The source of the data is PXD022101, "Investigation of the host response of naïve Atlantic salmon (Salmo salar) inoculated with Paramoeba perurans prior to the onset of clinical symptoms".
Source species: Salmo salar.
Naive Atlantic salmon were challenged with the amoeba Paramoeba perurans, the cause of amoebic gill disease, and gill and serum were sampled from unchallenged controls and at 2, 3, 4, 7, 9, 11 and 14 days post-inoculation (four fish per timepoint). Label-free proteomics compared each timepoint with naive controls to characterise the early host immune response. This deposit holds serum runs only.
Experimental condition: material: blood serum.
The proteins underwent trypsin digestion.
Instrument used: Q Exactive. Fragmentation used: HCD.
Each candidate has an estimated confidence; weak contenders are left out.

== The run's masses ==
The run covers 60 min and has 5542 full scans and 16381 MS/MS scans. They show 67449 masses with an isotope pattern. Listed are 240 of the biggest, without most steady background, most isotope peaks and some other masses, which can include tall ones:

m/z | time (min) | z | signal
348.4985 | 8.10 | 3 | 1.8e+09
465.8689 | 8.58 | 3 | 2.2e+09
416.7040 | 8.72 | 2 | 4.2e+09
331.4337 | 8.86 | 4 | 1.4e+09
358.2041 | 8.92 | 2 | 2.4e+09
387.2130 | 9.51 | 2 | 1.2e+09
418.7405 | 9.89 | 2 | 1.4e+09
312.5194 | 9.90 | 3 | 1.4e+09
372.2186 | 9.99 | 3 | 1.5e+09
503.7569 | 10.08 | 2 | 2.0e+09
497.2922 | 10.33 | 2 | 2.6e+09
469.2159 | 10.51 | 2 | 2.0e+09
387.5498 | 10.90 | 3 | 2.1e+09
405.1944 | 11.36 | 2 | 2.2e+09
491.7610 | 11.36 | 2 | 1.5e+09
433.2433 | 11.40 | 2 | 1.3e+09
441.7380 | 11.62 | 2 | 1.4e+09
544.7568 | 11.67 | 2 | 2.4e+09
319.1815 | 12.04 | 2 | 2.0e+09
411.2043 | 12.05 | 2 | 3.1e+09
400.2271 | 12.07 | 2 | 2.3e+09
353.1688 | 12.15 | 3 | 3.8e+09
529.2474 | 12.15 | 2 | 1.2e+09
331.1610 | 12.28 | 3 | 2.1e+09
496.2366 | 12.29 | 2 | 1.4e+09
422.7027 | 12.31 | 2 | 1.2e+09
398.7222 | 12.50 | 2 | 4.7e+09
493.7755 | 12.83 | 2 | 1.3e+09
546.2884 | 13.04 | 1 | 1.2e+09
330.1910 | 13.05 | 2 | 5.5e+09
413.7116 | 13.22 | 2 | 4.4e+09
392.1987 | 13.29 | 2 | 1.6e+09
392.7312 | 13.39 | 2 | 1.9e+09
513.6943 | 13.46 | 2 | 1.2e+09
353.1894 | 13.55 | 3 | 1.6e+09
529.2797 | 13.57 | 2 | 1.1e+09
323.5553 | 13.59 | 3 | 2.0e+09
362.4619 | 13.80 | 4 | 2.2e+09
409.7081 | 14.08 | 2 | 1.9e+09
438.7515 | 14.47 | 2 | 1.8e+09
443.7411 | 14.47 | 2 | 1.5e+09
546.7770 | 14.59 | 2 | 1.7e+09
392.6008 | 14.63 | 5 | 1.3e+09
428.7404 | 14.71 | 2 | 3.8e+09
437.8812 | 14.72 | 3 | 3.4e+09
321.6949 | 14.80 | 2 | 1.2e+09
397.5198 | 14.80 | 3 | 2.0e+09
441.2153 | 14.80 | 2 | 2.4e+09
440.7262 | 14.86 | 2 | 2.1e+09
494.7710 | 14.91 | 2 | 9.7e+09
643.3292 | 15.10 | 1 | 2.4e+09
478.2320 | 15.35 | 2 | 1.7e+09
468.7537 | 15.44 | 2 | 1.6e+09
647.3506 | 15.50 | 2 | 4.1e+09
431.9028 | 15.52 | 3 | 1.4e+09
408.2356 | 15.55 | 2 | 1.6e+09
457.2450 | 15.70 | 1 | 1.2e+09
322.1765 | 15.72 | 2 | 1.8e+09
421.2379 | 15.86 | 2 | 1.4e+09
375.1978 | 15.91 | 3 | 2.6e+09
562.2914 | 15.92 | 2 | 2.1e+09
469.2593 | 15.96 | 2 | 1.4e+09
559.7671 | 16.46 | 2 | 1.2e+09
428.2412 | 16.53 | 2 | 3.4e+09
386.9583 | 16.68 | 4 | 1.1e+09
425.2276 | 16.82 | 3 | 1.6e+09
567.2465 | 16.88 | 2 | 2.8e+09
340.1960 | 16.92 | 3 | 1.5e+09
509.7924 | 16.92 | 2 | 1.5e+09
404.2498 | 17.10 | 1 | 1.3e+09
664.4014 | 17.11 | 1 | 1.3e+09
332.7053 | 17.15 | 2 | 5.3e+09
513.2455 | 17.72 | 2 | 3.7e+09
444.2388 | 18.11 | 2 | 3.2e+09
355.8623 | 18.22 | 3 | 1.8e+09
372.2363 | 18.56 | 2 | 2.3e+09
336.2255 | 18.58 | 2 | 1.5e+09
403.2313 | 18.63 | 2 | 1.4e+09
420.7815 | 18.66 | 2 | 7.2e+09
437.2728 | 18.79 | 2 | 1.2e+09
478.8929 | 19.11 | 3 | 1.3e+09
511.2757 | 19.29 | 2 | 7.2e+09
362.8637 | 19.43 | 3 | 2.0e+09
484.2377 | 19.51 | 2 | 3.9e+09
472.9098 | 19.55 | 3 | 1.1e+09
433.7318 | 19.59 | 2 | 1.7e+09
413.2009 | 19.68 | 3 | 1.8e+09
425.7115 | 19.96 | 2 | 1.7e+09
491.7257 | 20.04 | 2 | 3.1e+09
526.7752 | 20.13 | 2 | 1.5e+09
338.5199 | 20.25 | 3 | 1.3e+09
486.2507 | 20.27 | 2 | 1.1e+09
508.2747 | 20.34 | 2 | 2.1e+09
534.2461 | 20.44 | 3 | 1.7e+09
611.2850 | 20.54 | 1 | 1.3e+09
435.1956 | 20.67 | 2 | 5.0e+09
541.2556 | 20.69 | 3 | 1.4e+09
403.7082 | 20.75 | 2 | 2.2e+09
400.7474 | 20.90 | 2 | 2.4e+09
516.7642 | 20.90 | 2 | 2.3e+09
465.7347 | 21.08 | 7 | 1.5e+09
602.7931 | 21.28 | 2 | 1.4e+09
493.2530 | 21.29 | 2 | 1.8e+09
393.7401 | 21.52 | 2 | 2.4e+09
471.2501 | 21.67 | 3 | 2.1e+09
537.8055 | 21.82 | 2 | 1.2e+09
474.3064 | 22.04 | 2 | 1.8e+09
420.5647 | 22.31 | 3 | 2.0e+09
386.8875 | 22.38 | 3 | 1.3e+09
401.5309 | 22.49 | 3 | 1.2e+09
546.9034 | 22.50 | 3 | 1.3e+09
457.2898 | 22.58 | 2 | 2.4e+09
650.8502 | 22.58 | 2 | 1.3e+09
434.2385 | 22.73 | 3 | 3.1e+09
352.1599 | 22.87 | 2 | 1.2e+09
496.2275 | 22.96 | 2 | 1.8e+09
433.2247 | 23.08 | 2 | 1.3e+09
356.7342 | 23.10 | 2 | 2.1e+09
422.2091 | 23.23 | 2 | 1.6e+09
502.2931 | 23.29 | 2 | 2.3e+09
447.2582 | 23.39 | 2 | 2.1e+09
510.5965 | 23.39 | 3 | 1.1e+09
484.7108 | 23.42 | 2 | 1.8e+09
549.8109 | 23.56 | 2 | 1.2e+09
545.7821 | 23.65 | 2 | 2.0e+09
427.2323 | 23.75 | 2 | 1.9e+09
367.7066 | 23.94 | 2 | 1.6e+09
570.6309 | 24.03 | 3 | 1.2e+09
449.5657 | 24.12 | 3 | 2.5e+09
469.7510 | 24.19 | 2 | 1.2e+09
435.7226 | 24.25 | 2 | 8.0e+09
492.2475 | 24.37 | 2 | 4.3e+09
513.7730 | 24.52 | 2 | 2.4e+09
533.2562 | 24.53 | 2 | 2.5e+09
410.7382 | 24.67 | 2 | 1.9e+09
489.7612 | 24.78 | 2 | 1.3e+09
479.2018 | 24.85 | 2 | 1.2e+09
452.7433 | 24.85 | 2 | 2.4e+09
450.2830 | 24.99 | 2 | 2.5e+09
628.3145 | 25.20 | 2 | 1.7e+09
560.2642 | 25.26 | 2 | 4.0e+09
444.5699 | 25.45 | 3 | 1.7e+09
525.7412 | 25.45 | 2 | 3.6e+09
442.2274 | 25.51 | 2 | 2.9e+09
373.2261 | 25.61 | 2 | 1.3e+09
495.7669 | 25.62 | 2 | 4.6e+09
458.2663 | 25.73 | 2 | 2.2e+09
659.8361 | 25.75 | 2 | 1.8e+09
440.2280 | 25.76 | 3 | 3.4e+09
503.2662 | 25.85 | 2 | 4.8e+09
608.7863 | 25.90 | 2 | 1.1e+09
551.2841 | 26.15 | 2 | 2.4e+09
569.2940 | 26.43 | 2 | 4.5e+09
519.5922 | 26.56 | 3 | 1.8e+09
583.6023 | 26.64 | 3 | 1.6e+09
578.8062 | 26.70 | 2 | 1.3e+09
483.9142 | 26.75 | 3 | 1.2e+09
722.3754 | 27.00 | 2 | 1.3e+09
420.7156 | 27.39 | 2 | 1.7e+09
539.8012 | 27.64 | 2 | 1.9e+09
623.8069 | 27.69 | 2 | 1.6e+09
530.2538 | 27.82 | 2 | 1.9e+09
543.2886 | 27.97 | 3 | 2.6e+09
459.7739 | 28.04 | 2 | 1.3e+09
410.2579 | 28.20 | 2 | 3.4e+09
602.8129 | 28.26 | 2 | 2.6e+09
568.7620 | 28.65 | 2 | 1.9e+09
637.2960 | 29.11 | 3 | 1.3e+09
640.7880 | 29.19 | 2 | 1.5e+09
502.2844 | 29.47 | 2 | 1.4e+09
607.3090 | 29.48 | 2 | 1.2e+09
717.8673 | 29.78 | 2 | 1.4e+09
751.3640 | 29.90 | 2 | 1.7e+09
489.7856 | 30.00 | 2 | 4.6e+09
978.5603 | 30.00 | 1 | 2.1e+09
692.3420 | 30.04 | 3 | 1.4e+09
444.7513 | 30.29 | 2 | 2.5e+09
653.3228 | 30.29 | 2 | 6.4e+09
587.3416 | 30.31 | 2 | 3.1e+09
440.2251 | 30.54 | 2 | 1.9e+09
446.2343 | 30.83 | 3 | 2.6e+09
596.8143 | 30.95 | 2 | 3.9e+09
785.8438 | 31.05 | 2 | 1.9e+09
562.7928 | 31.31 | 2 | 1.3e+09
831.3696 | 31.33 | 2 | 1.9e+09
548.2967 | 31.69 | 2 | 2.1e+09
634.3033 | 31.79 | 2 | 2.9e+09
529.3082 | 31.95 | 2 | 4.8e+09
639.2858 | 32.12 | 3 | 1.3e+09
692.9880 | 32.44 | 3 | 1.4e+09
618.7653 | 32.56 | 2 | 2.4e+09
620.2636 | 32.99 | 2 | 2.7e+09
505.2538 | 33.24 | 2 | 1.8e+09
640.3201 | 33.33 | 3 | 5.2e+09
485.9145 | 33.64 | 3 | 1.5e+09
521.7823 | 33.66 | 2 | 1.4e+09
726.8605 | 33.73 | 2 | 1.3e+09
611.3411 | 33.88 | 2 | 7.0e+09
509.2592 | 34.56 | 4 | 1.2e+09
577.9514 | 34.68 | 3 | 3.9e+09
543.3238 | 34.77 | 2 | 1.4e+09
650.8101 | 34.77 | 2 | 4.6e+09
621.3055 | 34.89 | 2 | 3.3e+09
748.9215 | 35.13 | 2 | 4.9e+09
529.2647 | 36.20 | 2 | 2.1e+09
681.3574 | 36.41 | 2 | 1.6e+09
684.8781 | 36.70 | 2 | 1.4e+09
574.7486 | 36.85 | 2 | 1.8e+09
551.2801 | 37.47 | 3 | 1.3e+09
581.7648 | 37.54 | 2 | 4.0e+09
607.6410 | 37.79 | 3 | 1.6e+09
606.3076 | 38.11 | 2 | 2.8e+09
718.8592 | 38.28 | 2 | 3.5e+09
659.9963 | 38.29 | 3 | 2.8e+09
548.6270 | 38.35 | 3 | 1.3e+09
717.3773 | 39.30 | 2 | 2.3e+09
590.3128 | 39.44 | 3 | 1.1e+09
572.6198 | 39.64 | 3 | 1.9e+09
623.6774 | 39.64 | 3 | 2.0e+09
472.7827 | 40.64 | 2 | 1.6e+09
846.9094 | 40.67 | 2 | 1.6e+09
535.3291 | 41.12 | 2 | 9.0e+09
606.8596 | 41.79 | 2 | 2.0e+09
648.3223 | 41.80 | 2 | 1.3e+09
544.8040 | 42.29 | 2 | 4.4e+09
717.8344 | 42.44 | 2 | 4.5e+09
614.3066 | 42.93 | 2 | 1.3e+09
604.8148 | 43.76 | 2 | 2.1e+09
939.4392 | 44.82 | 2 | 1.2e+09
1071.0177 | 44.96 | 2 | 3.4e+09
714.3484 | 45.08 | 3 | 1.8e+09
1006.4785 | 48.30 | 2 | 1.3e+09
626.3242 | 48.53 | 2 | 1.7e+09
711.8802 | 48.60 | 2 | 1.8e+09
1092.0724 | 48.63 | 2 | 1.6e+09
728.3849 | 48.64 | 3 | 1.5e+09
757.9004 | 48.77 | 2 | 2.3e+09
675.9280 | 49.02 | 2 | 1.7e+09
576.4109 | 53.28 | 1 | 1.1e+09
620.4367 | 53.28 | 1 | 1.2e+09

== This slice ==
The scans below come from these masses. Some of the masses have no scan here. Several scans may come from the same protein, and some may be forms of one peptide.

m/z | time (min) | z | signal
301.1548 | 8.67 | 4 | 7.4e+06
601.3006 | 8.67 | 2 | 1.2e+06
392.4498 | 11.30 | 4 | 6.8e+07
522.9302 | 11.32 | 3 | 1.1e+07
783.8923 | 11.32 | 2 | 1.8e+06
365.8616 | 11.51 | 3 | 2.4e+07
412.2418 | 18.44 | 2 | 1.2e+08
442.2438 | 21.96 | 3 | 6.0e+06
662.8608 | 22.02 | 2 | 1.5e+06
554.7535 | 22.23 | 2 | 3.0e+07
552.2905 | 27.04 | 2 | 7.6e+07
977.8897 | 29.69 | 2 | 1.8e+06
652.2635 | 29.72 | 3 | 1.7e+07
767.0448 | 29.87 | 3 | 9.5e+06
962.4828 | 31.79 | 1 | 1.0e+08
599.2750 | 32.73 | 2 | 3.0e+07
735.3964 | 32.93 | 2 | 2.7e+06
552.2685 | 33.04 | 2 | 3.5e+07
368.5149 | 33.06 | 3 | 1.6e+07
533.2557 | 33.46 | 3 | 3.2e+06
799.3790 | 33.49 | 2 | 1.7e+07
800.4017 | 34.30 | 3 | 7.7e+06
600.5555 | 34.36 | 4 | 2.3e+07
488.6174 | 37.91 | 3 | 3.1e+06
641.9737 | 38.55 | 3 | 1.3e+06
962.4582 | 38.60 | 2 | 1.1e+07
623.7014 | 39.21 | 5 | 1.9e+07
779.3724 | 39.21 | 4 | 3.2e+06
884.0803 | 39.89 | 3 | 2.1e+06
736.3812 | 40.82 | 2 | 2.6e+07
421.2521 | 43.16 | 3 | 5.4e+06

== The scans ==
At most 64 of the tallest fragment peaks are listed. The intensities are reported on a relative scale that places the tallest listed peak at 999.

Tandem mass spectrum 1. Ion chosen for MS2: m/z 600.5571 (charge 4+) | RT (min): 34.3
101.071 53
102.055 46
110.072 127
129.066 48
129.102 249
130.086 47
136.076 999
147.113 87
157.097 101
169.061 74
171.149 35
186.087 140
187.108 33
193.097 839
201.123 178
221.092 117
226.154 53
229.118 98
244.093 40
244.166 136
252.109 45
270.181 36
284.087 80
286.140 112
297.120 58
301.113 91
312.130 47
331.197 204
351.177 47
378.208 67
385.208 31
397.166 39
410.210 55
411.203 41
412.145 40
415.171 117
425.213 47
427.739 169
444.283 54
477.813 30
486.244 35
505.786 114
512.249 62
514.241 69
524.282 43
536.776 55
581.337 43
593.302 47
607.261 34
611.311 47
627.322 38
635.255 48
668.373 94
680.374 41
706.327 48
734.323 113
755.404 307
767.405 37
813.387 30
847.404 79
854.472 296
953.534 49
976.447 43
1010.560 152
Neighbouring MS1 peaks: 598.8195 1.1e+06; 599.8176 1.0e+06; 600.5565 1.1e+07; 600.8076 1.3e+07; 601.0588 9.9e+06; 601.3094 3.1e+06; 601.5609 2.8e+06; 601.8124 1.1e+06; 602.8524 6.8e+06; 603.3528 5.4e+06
Candidate: GYYNHVLEGQDLGVVSSHISPK [0.99]
Ions assigned:
ion	m/z
imm Q	101.071
imm E	102.055
imm H	110.072
y1-H2O	129.102
y1-NH3	130.086
imm Y	136.076
y1	147.113
y3-H2O++	157.097
int GQ	186.087
int VS	187.108
a2	193.097
int IS	201.123
b2	221.092
y2-H2O	226.154
int DL	229.118
int QD	244.093
y2	244.166
int NH	252.109
int LGV	270.181
int DLG	286.140
int GQD	301.113
int SSH	312.130
y3	331.197
int NHV	351.177
y7++	378.208
int DLGV	385.208
int YNH	415.171
int SSHI	425.213
y8++	427.739
y4	444.283
y10++	505.786
int YNHV	514.241
y5	581.337
a5	607.261
b5	635.255
y6	668.373
a6	706.327
b6	734.323
y7	755.404
b7	847.404
y8	854.472
y9	953.534
b8	976.447
y10	1010.560

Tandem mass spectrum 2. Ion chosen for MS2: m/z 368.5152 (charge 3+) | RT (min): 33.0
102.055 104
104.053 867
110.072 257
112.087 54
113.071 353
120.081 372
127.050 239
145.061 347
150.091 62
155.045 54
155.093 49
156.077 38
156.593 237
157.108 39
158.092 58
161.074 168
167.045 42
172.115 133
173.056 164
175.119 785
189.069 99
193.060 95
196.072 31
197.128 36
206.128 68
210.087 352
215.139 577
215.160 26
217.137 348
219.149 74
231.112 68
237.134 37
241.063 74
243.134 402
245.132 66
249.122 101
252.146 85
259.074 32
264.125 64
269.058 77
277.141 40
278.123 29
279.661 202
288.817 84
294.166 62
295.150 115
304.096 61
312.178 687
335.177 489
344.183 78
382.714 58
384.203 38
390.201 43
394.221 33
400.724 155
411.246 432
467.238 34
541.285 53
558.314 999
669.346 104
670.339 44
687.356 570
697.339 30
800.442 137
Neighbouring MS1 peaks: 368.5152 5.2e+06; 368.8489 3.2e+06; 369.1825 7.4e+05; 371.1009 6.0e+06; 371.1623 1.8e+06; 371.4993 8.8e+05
Candidate: DGMLEFVHR [0.99]
Ions assigned:
ion	m/z
imm E	102.055
imm M	104.053
imm H	110.072
imm R-NH3	112.087
imm F	120.081
a2	145.061
b2-H2O	155.045
y2++	156.593
y1-H2O	157.108
y1-NH3	158.092
int GM-CO	161.074
b2	173.056
y1	175.119
int GM	189.069
y3++	206.128
int LE-CO	215.139
int ML-CO	217.137
int VH	237.134
int LE	243.134
int ML	245.132
y4++	279.661
y2-H2O	294.166
y2-NH3	295.150
b3	304.096
y2	312.178
y5-H2O++	335.177
y5++	344.183
int FVH	384.203
int LEF	390.201
y3-NH3	394.221
y6++	400.724
y3	411.246
y4-NH3	541.285
y4	558.314
y5-H2O	669.346
y5	687.356
y6	800.442

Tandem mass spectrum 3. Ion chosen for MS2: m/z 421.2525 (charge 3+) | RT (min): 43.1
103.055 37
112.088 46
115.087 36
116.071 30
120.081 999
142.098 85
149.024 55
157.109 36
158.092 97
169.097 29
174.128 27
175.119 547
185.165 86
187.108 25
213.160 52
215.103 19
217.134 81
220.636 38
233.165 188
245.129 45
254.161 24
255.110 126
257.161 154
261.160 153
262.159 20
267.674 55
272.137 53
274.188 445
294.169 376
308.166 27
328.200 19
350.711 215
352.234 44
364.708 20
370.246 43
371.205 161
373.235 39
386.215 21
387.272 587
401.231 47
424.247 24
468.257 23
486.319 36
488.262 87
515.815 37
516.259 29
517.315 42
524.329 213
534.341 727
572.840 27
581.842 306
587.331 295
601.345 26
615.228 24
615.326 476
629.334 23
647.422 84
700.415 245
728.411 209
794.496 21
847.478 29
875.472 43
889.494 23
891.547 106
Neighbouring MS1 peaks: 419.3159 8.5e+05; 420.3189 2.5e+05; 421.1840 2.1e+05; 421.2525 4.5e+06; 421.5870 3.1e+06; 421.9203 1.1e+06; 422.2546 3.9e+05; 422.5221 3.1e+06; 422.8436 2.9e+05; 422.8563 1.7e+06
Candidate: VDRPFLFLVR [0.99]
Ions assigned:
ion	m/z
imm R-NH3	112.088
imm F	120.081
y1-H2O	157.109
y1-NH3	158.092
y1	175.119
int LV-CO	185.165
a2	187.108
int LV	213.160
b2	215.103
int PF-CO	217.134
int FL-CO	233.165
int PF	245.129
int RP	254.161
y2-NH3	257.161
int FL	261.160
y4++	267.674
int DR	272.137
y2	274.188
b5++	308.166
b6++	364.708
y3-NH3	370.246
b3	371.205
y3	387.272
int RPF	401.231
b4	468.257
y8-NH3++	515.815
int DRPF	516.259
y4-NH3	517.315
y8++	524.329
y4	534.341
y9-H2O++	572.840
y9++	581.842
a5	587.331
b5	615.326
y5	647.422
a6	700.415
b6	728.411
y6	794.496
b7	875.472
y7	891.547

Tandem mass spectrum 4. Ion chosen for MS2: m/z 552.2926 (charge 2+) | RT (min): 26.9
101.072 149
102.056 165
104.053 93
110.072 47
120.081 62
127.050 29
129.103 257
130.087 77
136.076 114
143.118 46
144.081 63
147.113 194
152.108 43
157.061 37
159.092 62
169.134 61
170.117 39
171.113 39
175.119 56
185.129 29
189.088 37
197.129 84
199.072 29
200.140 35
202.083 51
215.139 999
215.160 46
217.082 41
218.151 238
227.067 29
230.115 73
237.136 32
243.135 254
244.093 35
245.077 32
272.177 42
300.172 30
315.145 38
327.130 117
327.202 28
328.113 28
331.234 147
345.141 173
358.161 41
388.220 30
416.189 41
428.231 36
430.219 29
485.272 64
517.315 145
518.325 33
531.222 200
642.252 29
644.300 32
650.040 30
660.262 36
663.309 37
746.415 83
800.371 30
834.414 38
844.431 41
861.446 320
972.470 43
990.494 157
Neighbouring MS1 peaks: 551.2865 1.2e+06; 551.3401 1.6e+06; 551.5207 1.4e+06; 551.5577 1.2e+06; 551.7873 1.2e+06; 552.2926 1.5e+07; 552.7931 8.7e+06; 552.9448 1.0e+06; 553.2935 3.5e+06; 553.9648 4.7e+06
Candidate: LEDTQWIAK [0.99]
Ions assigned:
ion	m/z
imm Q	101.072
imm E	102.056
y1-H2O	129.103
y1-NH3	130.087
y1	147.113
imm W	159.092
int IA	185.129
int DT-CO	189.088
int DT-H2O	199.072
y2-H2O	200.140
a2	215.139
int DT	217.082
y2	218.151
int ED-H2O	227.067
int TQ	230.115
b2	243.135
int ED	245.077
int WI-CO	272.177
int WI	300.172
int QW	315.145
int DTQ-H2O	327.130
y3	331.234
int DTQ	345.141
b3	358.161
int QWI	428.231
y4	517.315
int DTQW	531.222
y6	746.415
y7-NH3	844.431
y7	861.446
y8-H2O	972.470
y8	990.494

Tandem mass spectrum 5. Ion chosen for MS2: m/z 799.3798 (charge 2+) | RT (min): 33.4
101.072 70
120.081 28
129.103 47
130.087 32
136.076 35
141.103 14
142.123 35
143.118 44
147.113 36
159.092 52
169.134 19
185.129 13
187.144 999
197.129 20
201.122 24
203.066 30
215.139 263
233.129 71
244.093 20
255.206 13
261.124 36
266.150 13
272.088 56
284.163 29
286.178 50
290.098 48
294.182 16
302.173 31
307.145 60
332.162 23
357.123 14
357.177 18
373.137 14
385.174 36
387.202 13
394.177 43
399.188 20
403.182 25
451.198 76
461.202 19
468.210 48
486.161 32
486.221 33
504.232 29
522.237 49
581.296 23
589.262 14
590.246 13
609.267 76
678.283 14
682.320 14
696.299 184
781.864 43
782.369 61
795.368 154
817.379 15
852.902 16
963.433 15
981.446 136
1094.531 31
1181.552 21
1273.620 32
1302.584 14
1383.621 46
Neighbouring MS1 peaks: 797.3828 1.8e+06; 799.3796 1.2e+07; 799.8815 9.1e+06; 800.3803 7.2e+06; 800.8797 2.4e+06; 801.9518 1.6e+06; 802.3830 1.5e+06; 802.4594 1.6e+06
Candidate: TISDSLWVSSAGSC[Carbamidomethyl]K [0.99]
Ions assigned:
ion	m/z
y1-H2O	129.103
y1-NH3	130.087
y1	147.113
imm W	159.092
a2	187.144
b2-H2O	197.129
int IS	201.122
int SD	203.066
b2	215.139
int SDS-H2O	272.088
b3-H2O	284.163
int SDS	290.098
b3	302.173
y2	307.145
int SLW	387.202
y3	394.177
b4-H2O	399.188
int ISDS	403.182
y4	451.198
b5-H2O	486.221
b5	504.232
y5	522.237
y6	609.267
y7-H2O	678.283
y7	696.299
y8	795.368
y9-H2O	963.433
y9	981.446
y10	1094.531
y11	1181.552
b13-H2O	1273.620
y13	1383.621

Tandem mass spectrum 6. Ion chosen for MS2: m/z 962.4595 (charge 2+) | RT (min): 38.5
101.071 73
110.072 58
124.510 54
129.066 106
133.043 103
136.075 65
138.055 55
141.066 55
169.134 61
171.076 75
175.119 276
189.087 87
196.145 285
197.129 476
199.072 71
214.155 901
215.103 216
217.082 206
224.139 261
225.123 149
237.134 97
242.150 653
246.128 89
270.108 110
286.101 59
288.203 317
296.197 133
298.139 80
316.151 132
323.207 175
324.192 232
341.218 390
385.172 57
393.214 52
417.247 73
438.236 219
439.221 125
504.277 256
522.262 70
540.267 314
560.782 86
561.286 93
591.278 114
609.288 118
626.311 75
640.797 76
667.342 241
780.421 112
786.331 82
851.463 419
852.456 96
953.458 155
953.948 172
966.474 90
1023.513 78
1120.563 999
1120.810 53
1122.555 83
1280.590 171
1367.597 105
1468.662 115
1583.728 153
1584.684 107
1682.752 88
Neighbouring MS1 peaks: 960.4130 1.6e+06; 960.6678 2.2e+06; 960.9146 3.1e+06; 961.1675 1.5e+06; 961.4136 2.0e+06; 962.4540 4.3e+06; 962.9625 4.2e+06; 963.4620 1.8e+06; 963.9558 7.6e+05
Candidate: QLVDTSC[Carbamidomethyl]PGDALYSEIR [0.99]
Ions assigned:
ion	m/z
a1	101.071
imm C(cam)	133.043
imm Y	136.075
int TS-H2O	171.076
y1	175.119
int TS	189.087
int DT-H2O	199.072
a2	214.155
int VD	215.103
int DT	217.082
b2-H2O	224.139
b2-NH3	225.123
b2	242.150
int PGD	270.108
y2	288.203
int VDT-H2O	298.139
int VDT	316.151
b3-H2O	323.207
b3-NH3	324.192
b3	341.218
y3	417.247
b4-H2O	438.236
b4-NH3	439.221
y4	504.277
b5-NH3	540.267
y10++	560.782
y10++ 13C	561.286
b6-H2O	626.311
y11++	640.797
y5	667.342
y6	780.421
b7-H2O	786.331
y7	851.463
parent-H2O++	953.458
parent-NH3++	953.948
y8	966.474
y9	1023.513
y10	1120.563
y11	1280.590
y13	1468.662
y14	1583.728
y15	1682.752

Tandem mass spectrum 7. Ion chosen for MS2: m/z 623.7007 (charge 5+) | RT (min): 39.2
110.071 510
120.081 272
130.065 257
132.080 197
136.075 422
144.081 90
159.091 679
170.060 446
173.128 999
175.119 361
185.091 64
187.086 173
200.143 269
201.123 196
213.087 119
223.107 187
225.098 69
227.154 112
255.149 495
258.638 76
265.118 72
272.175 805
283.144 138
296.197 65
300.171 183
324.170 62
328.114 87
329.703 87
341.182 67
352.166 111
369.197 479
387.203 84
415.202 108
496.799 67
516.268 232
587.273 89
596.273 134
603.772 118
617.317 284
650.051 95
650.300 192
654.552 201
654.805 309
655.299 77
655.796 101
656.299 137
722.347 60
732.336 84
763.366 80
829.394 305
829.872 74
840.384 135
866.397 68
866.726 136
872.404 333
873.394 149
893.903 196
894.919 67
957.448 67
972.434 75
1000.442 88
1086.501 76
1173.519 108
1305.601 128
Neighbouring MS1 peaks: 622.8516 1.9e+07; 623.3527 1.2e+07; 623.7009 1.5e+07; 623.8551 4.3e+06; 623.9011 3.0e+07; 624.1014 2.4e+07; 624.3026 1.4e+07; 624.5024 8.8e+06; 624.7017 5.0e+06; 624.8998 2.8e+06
Candidate: WLSLPDDERPYVYAVHSEQPDTFGHR [0.99]
Ions assigned:
ion	m/z
imm H	110.071
imm F	120.081
imm Y	136.075
imm W	159.091
int LS-CO	173.128
y1	175.119
int PD-CO	185.091
int LS	201.123
int PD	213.087
int HS	225.098
y4++	258.638
a2	272.175
b2	300.171
int PDD	328.114
y3-NH3	352.166
y3	369.197
b3	387.203
y7++	415.202
y4	516.268
y10++	587.273
y5	617.317
y11++	655.796
y11++ 13C	656.299
y6	732.336
y19+++	763.366
y7	829.394
y22+++	872.404
y8	957.448
y9	1086.501
y10	1173.519

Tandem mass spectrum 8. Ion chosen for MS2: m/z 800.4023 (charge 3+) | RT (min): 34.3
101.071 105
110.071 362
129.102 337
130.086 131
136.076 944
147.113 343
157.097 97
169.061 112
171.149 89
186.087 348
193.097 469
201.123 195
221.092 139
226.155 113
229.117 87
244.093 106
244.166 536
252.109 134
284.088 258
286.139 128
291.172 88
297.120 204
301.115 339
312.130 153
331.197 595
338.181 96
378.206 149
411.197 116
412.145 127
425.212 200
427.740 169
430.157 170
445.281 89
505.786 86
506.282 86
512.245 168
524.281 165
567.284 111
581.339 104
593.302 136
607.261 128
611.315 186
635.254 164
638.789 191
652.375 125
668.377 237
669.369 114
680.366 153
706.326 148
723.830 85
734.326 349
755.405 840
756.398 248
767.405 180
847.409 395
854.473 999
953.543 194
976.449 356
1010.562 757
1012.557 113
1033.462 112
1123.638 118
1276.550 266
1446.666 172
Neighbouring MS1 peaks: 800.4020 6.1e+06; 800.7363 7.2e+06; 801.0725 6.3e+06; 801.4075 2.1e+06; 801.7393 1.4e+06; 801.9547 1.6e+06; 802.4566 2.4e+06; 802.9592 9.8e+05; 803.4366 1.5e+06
Same neutral mass as scan 1, in a different charge state and at about the same time. The peaks in common include scan 1's y6, y7, y7++, y8, y8++, y9, y10 and y10++.
Candidate: GYYNHVLEGQDLGVVSSHISPK [0.99]
Ions assigned:
ion	m/z
imm Q	101.071
imm H	110.071
y1-H2O	129.102
y1-NH3	130.086
imm Y	136.076
y1	147.113
y3-H2O++	157.097
int GQ	186.087
a2	193.097
int IS	201.123
b2	221.092
y2-H2O	226.155
int DL	229.117
int QD	244.093
y2	244.166
int NH	252.109
int DLG	286.139
y5++	291.172
int GQD	301.115
int SSH	312.130
y3	331.197
int SHI	338.181
y7++	378.206
int VSSH	411.197
int SSHI	425.212
y8++	427.740
int EGQD	430.157
y10++	505.786
y5	581.339
a5	607.261
b5	635.254
b11++	638.789
y6	668.377
a6	706.326
b13++	723.830
b6	734.326
y7	755.405
b7	847.409
y8	854.473
y9	953.543
b8	976.449
y10	1010.562
b9	1033.462
y11	1123.638
b11	1276.550
b13	1446.666

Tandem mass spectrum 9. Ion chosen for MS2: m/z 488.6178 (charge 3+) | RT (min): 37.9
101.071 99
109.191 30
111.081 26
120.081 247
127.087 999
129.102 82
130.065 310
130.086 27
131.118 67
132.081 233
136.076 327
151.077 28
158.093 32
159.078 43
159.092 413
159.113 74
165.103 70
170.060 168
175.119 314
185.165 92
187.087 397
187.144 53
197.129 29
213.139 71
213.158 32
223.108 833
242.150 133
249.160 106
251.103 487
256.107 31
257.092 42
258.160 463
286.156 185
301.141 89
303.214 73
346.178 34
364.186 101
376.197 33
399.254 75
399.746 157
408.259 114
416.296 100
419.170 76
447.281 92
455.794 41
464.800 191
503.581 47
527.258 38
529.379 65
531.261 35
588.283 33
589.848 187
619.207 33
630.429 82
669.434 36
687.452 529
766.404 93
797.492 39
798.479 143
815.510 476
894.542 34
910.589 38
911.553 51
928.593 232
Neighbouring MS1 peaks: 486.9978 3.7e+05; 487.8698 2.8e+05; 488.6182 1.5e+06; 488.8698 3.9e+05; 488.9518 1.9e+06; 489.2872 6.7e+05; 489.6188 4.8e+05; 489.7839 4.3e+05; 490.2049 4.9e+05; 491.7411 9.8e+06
Candidate: VWSYLQGTLLKR [0.98]
Ions assigned:
ion	m/z
imm Q	101.071
imm Y	136.076
y1-NH3	158.093
imm W	159.092
y1	175.119
int SY-CO	223.108
int LQ	242.150
int SY	251.103
a2	258.160
b2	286.156
y2	303.214
int SYL-H2O	346.178
int SYL	364.186
y7-H2O++	399.254
y7-NH3++	399.746
y7++	408.259
y3	416.296
y8-H2O++	455.794
y8++	464.800
y4	529.379
y10++	589.848
y5	630.429
y6-H2O	669.434
y6	687.452
y7-H2O	797.492
y7-NH3	798.479
y7	815.510
y8-H2O	910.589
y8	928.593

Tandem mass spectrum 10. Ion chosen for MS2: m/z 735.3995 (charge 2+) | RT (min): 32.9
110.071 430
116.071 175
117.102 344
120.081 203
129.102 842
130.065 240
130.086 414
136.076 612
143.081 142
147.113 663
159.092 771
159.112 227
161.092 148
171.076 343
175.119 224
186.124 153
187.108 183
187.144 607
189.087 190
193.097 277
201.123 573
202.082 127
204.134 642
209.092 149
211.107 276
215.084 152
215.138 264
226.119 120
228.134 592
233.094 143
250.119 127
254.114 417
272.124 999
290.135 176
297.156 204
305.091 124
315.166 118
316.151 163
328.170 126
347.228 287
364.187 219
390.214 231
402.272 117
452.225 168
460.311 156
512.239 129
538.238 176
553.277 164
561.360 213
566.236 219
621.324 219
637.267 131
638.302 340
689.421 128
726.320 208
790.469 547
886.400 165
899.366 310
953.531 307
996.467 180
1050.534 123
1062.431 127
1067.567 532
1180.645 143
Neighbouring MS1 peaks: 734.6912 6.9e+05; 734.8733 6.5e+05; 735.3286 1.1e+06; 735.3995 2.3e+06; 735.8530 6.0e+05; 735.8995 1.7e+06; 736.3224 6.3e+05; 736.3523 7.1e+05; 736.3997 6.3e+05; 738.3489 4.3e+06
Candidate: STTLNYTQTLSLK [0.90]
Ions assigned:
ion	m/z
y1-H2O	129.102
y1-NH3	130.086
imm Y	136.076
y1	147.113
a2	161.092
b2-H2O	171.076
b2	189.087
b3-H2O	272.124
b3	290.135
y3	347.228
y4	460.311
y5	561.360
y6	689.421
y7	790.469
y8	953.531
y9-NH3	1050.534
y9	1067.567
y10	1180.645

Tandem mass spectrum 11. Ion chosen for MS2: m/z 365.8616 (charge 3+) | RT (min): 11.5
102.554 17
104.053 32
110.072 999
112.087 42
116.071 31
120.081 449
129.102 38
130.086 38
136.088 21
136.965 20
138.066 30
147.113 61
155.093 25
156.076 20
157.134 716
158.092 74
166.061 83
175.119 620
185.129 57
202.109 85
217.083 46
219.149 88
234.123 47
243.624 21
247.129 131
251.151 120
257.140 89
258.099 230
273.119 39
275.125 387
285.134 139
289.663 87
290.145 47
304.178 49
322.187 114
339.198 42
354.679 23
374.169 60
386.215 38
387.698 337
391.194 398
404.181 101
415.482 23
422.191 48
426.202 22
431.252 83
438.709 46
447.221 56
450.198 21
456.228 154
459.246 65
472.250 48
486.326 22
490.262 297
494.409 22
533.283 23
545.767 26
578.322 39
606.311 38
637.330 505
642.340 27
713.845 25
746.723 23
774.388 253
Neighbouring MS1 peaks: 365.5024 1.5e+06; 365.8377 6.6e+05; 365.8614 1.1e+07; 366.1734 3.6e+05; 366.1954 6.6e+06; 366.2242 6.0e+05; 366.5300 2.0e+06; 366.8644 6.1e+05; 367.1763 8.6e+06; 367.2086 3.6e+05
Candidate: AIHHFVTDR [0.99]
Ions assigned:
ion	m/z
imm H	110.072
imm R-NH3	112.087
imm F	120.081
a2	157.134
y1-NH3	158.092
y1	175.119
b2	185.129
int TD	217.083
int HH-CO	247.129
int IH	251.151
int HF-CO	257.140
y2-NH3	273.119
int HH	275.125
int HF	285.134
y2	290.145
b3-H2O	304.178
b3	322.187
y3-NH3	374.169
y6++	387.698
y3	391.194
int HHF	422.191
a4	431.252
y7-H2O++	447.221
y7++	456.228
b4	459.246
y4-H2O	472.250
y4	490.262
a5	578.322
b5	606.311
y5	637.330
y6	774.388

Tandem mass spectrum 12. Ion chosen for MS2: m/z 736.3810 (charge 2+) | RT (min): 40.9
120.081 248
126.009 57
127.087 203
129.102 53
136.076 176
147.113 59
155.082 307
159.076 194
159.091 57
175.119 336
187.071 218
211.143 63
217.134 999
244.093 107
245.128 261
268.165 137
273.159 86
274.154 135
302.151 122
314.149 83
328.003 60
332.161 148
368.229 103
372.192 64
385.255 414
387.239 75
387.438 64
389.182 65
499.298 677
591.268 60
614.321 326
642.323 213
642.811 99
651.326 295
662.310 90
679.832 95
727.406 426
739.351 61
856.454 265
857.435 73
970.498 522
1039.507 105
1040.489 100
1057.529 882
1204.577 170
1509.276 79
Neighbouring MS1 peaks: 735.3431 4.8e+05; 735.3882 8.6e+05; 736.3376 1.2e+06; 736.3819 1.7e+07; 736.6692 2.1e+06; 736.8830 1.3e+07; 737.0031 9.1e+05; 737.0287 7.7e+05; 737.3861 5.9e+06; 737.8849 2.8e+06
Candidate: LGPFSNELDNPLR [0.99]
Ions assigned:
ion	m/z
imm F	120.081
int GP-CO	127.087
int GP	155.082
y1	175.119
int PL	211.143
int PF-CO	217.134
int NE	244.093
int PF	245.128
b3	268.165
int GPF	302.151
int PFS-H2O	314.149
int PFS	332.161
y3-NH3	368.229
y3	385.255
int GPFS	389.182
y4	499.298
y5	614.321
y11-H2O++	642.323
y11-NH3++	642.811
y11++	651.326
y12++	679.832
y6	727.406
y7	856.454
y8	970.498
y9-H2O	1039.507
y9-NH3	1040.489
y9	1057.529
y10	1204.577

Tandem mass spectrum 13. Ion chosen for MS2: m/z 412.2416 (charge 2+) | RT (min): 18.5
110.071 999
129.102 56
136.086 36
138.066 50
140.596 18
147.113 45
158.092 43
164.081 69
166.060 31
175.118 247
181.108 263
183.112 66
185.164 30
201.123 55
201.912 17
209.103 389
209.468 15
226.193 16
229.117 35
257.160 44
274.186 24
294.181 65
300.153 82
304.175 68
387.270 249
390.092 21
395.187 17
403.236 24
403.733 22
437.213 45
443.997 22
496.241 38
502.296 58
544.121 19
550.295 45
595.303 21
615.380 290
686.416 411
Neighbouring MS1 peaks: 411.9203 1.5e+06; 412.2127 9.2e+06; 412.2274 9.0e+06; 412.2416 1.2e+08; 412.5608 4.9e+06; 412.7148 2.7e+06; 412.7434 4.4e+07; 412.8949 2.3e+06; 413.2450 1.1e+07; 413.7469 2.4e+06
Candidate: HALDLVR [0.99]
Ions assigned:
ion	m/z
imm H	110.071
y1-NH3	158.092
y1	175.118
a2	181.108
int LD-CO	201.123
b2	209.103
int LD	229.117
y2-NH3	257.160
y2	274.186
int ALD	300.153
b3-H2O	304.175
y3	387.270
parent-H2O++	403.236
b4	437.213
y4	502.296
b5	550.295
y5	615.380
y6	686.416

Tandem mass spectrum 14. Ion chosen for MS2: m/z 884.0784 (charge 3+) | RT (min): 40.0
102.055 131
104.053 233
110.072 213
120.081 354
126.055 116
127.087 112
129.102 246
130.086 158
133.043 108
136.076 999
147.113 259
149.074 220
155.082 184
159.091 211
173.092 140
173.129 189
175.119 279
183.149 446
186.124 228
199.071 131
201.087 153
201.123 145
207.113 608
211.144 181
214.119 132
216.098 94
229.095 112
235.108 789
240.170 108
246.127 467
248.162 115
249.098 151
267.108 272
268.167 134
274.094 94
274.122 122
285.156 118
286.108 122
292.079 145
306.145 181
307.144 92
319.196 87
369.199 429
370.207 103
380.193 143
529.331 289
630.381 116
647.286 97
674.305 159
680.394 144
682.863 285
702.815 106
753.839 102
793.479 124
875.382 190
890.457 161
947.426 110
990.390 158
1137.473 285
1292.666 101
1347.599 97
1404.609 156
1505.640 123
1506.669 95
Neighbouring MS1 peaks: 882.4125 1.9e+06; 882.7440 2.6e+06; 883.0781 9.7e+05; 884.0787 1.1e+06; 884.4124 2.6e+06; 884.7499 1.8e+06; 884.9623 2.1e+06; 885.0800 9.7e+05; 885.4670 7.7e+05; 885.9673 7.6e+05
Candidate: YAAENNGINVVTGPIFDNNYDGHR [0.90]
Ions assigned:
ion	m/z
imm E	102.055
imm H	110.072
imm F	120.081
int GP-CO	127.087
imm Y	136.076
int GP	155.082
int AE-CO	173.092
int VT-CO	173.129
y1	175.119
int PI-CO	183.149
int NV-CO	186.124
int AE	201.087
int VT	201.123
a2	207.113
int PI	211.144
int NV	214.119
b2	235.108
int GPI	268.167
int NGI	285.156
b3	306.145
y3	369.199
y5	647.286
y11++	674.305
y12++	702.815
y7	875.382
b9	947.426
y8	990.390
y9	1137.473
y11	1347.599
y12	1404.609

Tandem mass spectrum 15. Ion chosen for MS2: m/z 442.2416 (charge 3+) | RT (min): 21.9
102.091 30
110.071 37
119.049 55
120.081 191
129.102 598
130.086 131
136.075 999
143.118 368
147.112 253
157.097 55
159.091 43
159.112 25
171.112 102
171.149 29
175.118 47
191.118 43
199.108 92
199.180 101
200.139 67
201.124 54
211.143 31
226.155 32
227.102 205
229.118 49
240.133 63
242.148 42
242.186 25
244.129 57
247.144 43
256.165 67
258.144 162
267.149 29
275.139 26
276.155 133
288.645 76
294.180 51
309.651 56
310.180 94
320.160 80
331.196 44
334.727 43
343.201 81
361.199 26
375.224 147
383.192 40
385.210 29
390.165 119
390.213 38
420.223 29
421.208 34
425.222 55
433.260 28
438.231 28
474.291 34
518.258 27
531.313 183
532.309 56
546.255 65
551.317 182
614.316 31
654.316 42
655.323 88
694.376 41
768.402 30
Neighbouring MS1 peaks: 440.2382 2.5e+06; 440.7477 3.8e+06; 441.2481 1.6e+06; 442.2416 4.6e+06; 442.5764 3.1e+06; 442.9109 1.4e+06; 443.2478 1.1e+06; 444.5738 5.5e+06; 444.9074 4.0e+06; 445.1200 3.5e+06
Candidate: LKPEYYGVVEK [0.99]
Ions assigned:
ion	m/z
y1-H2O	129.102
y1-NH3	130.086
imm Y	136.075
y1	147.112
b2	242.186
int GVV	256.165
y2-H2O	258.144
y2	276.155
int YGV	320.160
y3	375.224
int GVVE	385.210
int PEY	390.165
y4	474.291
int KPEY	518.258
y5	531.313
b5-NH3	614.316
y6	694.376

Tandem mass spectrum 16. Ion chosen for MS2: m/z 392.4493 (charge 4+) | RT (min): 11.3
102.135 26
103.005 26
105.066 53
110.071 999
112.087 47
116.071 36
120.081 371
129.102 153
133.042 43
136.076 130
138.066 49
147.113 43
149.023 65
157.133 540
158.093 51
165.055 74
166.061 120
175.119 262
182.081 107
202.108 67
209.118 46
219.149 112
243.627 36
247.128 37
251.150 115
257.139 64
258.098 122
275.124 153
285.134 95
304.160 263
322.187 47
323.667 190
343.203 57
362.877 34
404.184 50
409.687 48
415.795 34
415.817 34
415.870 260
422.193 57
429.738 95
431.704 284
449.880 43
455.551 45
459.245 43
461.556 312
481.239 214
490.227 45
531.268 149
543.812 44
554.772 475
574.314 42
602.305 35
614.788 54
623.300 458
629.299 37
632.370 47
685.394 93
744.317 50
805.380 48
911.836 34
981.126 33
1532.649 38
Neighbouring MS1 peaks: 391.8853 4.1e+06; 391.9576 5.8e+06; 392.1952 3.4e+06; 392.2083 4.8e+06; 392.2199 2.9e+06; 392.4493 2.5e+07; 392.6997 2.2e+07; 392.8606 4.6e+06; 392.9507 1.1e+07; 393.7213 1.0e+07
Against scan 11, this peptide measures about 471.21 Da heavier. Recurring here: scan 11's b3, b4 and y1. Moved by the same mass, divided by the ion's charge: scan 11's y6++ to 623.300 (y10++ here).
Candidate: AIHHFVTDRGEER [0.99]
Ions assigned:
ion	m/z
imm H	110.071
imm R-NH3	112.087
imm F	120.081
a2	157.133
y1-NH3	158.093
y1	175.119
int HH-CO	247.128
int IH	251.150
int HF-CO	257.139
int HH	275.124
int HF	285.134
y2	304.160
b3	322.187
y5++	323.667
y10+++	415.870
int HHF	422.193
y7++	431.704
b4	459.245
y11+++	461.556
y8++	481.239
y4	490.227
y9++	554.772
y10-NH3++	614.788
y10++	623.300
y5-NH3	629.299

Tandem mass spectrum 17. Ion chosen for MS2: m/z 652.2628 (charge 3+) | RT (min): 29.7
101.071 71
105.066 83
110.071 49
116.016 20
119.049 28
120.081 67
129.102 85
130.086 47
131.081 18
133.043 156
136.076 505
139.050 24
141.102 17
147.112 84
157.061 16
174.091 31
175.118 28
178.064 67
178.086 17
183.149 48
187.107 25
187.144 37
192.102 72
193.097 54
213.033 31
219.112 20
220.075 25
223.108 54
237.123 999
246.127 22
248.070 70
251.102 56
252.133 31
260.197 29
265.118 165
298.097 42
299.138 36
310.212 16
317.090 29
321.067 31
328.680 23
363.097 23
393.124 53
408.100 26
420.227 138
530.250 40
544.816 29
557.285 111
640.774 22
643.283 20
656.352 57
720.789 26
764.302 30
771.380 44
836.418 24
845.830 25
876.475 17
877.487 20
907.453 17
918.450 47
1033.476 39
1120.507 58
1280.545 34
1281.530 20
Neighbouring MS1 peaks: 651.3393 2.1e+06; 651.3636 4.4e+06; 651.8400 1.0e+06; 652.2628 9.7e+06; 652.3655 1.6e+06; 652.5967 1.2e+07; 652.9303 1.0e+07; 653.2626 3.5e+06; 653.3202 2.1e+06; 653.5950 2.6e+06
Candidate: TYYSC[Carbamidomethyl]C[Carbamidomethyl]SDFDVHC[Carbamidomethyl]LK [0.99]
Ions assigned:
ion	m/z
imm H	110.071
imm F	120.081
y1-H2O	129.102
y1-NH3	130.086
imm C(cam)	133.043
imm Y	136.076
y1	147.112
int SC[Carbamidomethyl]-CO	220.075
int YS-CO	223.108
a2	237.123
int SC[Carbamidomethyl]	248.070
int YS	251.102
y2	260.197
b2	265.118
int HC[Carbamidomethyl]	298.097
int C[Carbamidomethyl]C[Carbamidomethyl]	321.067
y5++	328.680
int C[Carbamidomethyl]SD	363.097
int SC[Carbamidomethyl]C[Carbamidomethyl]	408.100
y3	420.227
y4	557.285
y10++	640.774
y5	656.352
y11++	720.789
y12++	764.302
y6	771.380
y13++	845.830
y7	918.450
y8	1033.476
y9	1120.507
y10	1280.545

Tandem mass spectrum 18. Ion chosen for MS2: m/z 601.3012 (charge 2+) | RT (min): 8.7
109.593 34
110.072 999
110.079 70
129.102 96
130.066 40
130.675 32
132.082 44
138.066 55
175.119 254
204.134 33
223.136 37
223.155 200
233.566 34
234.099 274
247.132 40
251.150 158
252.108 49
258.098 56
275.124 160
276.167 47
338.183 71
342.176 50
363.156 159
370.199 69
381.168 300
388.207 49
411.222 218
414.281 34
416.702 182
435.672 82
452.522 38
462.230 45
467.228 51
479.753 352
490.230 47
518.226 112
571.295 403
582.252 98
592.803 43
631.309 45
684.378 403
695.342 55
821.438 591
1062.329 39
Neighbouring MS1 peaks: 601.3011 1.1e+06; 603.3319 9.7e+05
Candidate: GWHHLGTHTR [0.99]
Ions assigned:
ion	m/z
imm H	110.072
y1	175.119
int HL-CO	223.155
int HH-CO	247.132
int HL	251.150
int HH	275.124
y2	276.167
b3-H2O	363.156
b3	381.168
int HHL	388.207
y7++	411.222
y8++	479.753
a4	490.230
b4	518.226
y5	571.295
b5	631.309
y6	684.378
y7	821.438

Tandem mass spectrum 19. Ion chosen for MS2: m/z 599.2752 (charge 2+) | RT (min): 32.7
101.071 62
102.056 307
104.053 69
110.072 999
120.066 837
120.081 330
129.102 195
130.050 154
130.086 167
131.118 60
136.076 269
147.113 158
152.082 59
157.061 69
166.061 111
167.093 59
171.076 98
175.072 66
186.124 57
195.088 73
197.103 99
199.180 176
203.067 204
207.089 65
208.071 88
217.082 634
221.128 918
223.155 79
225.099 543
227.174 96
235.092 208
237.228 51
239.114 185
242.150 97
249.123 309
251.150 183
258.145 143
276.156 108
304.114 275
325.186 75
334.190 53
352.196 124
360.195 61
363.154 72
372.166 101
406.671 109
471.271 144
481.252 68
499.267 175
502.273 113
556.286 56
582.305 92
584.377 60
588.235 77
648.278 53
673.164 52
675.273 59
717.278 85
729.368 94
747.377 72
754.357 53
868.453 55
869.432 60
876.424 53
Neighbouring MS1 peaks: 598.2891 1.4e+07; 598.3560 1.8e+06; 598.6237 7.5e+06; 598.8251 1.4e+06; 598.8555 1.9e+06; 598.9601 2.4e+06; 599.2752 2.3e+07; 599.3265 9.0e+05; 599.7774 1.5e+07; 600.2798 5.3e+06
Candidate: TFLHTFESDT [0.99]
Ions assigned:
ion	m/z
y1-H2O	102.056
imm H	110.072
y1	120.066
imm F	120.081
int SD-CO	175.072
int SD	203.067
y2-H2O	217.082
a2	221.128
int LH-CO	223.155
y2	235.092
int HT	239.114
b2	249.123
int LH	251.150
y3-H2O	304.114
int LHT-H2O	334.190
int LHT	352.196
a4	471.271
b4-H2O	481.252
b4	499.267
b5-H2O	582.305
b6-H2O	729.368
b6	747.377
b7	876.424

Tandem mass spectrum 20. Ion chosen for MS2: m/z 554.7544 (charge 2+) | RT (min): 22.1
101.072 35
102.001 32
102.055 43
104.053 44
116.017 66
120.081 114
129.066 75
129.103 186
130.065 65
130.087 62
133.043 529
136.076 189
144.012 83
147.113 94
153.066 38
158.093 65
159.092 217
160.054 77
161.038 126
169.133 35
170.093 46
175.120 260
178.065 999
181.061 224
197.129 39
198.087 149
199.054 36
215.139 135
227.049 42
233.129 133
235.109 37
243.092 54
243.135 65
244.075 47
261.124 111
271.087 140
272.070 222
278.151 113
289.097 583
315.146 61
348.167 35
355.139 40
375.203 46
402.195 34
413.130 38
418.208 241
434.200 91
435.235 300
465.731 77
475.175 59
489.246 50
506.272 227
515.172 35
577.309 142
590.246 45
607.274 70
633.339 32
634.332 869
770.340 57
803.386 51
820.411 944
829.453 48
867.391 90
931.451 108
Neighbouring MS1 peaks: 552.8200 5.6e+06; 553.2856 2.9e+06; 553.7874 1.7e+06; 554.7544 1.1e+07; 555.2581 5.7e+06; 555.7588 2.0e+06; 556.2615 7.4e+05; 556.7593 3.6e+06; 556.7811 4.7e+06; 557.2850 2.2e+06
Candidate: C[Carbamidomethyl]QWGAAPYR [0.99]
Ions assigned:
ion	m/z
imm Q	101.072
int GA	129.066
a1	133.043
imm Y	136.076
y1-NH3	158.093
imm W	159.092
y1	175.120
int PY-CO	233.129
int PY	261.124
b2-H2O	271.087
b2-NH3	272.070
b2	289.097
int QW	315.146
y7-NH3++	402.195
y3-NH3	418.208
y3	435.235
b3	475.175
y4-NH3	489.246
y4	506.272
b4-NH3	515.172
y5	577.309
y6	634.332
y7-NH3	803.386
y7	820.411
y8-NH3	931.451

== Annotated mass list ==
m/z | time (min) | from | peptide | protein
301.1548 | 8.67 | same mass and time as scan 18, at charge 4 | GWHHLGTHTR | N-acetylmuramoyl-L-alanine amidase (A0A1S3L7S4)
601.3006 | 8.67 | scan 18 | GWHHLGTHTR | N-acetylmuramoyl-L-alanine amidase (A0A1S3L7S4)
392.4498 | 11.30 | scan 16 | AIHHFVTDRGEER | N-acetylmuramoyl-L-alanine amidase (A0A1S3L7S4)
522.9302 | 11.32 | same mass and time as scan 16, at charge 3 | AIHHFVTDRGEER | N-acetylmuramoyl-L-alanine amidase (A0A1S3L7S4)
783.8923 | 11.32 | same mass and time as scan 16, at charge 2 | AIHHFVTDRGEER | N-acetylmuramoyl-L-alanine amidase (A0A1S3L7S4)
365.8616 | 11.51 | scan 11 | AIHHFVTDR | N-acetylmuramoyl-L-alanine amidase (A0A1S3L7S4)
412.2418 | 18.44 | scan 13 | HALDLVR | N-acetylmuramoyl-L-alanine amidase (A0A1S3L7S4)
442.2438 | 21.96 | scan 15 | LKPEYYGVVEK | Pigment epithelium-derived factor (A0A1S3RKU6)
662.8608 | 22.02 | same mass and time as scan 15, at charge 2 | LKPEYYGVVEK | Pigment epithelium-derived factor (A0A1S3RKU6)
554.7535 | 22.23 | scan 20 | C[Carbamidomethyl]QWGAAPYR | N-acetylmuramoyl-L-alanine amidase (A0A1S3L7S4)
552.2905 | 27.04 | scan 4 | LEDTQWIAK | N-acetylmuramoyl-L-alanine amidase (A0A1S3L7S4)
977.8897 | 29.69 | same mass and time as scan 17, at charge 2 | TYYSC[Carbamidomethyl]C[Carbamidomethyl]SDFDVHC[Carbamidomethyl]LK | a variant or close relative of Ectonucleotide pyrophosphatase/phosphodiesterase family member 2 isoform X1 (A0A1S3M2P8)
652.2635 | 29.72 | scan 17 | TYYSC[Carbamidomethyl]C[Carbamidomethyl]SDFDVHC[Carbamidomethyl]LK | a variant or close relative of Ectonucleotide pyrophosphatase/phosphodiesterase family member 2 isoform X1 (A0A1S3M2P8)
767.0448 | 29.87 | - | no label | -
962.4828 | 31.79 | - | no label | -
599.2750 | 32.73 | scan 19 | TFLHTFESDT | a variant or close relative of Ectonucleotide pyrophosphatase/phosphodiesterase family member 2 isoform X1 (A0A1S3M2P8)
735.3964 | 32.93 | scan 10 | STTLNYTQTLSLK | Ectonucleotide pyrophosphatase/phosphodiesterase family member 2 isoform X1 (A0A1S3M2P8)
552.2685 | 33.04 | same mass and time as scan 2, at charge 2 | DGMLEFVHR | N-acetylmuramoyl-L-alanine amidase (A0A1S3L7S4)
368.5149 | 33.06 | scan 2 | DGMLEFVHR | N-acetylmuramoyl-L-alanine amidase (A0A1S3L7S4)
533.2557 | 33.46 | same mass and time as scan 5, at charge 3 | TISDSLWVSSAGSC[Carbamidomethyl]K | Ectonucleotide pyrophosphatase/phosphodiesterase family member 2 isoform X1 (A0A1S3M2P8)
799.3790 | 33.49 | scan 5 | TISDSLWVSSAGSC[Carbamidomethyl]K | Ectonucleotide pyrophosphatase/phosphodiesterase family member 2 isoform X1 (A0A1S3M2P8)
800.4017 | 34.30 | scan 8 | GYYNHVLEGQDLGVVSSHISPK | N-acetylmuramoyl-L-alanine amidase (A0A1S3L7S4)
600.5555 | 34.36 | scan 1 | GYYNHVLEGQDLGVVSSHISPK | N-acetylmuramoyl-L-alanine amidase (A0A1S3L7S4)
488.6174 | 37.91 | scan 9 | VWSYLQGTLLKR | Ectonucleotide pyrophosphatase/phosphodiesterase family member 2 isoform X1 (A0A1S3M2P8)
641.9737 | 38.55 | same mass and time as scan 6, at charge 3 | QLVDTSC[Carbamidomethyl]PGDALYSEIR | N-acetylmuramoyl-L-alanine amidase (A0A1S3L7S4)
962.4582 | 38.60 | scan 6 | QLVDTSC[Carbamidomethyl]PGDALYSEIR | N-acetylmuramoyl-L-alanine amidase (A0A1S3L7S4)
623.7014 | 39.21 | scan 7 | WLSLPDDERPYVYAVHSEQPDTFGHR | Ectonucleotide pyrophosphatase/phosphodiesterase family member 2 isoform X1 (A0A1S3M2P8)
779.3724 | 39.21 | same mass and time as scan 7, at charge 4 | WLSLPDDERPYVYAVHSEQPDTFGHR | Ectonucleotide pyrophosphatase/phosphodiesterase family member 2 isoform X1 (A0A1S3M2P8)
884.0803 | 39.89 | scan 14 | YAAENNGINVVTGPIFDNNYDGHR | a variant or close relative of Ectonucleotide pyrophosphatase/phosphodiesterase family member 2 isoform X1 (A0A1S3M2P8)
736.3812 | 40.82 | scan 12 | LGPFSNELDNPLR | Ectonucleotide pyrophosphatase/phosphodiesterase family member 2 isoform X1 (A0A1S3M2P8)
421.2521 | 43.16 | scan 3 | VDRPFLFLVR | Pigment epithelium-derived factor (A0A1S3RKU6)

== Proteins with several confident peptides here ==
- Scans 1, 2, 4, 6, 8, 11, 13, 16, 18 and 20: 9 peptides of N-acetylmuramoyl-L-alanine amidase (LOC106564993, A0A1S3L7S4). These scans cover residues 94-106, 227-248, 276-284, 294-302, 313-321, 389-398, 421-427 and 451-467 of its 482 residues.
- Scans 3 and 15: 2 peptides of Pigment epithelium-derived factor (LOC106603571, A0A1S3RKU6). These scans cover residues 203-213 and 437-446 of its 467 residues.
- Scans 5, 7, 9, 10, 12, 14, 17 and 19: 8 peptides of Ectonucleotide pyrophosphatase/phosphodiesterase family member 2 isoform X1 (LOC100380685, A0A1S3M2P8) or of its close relatives.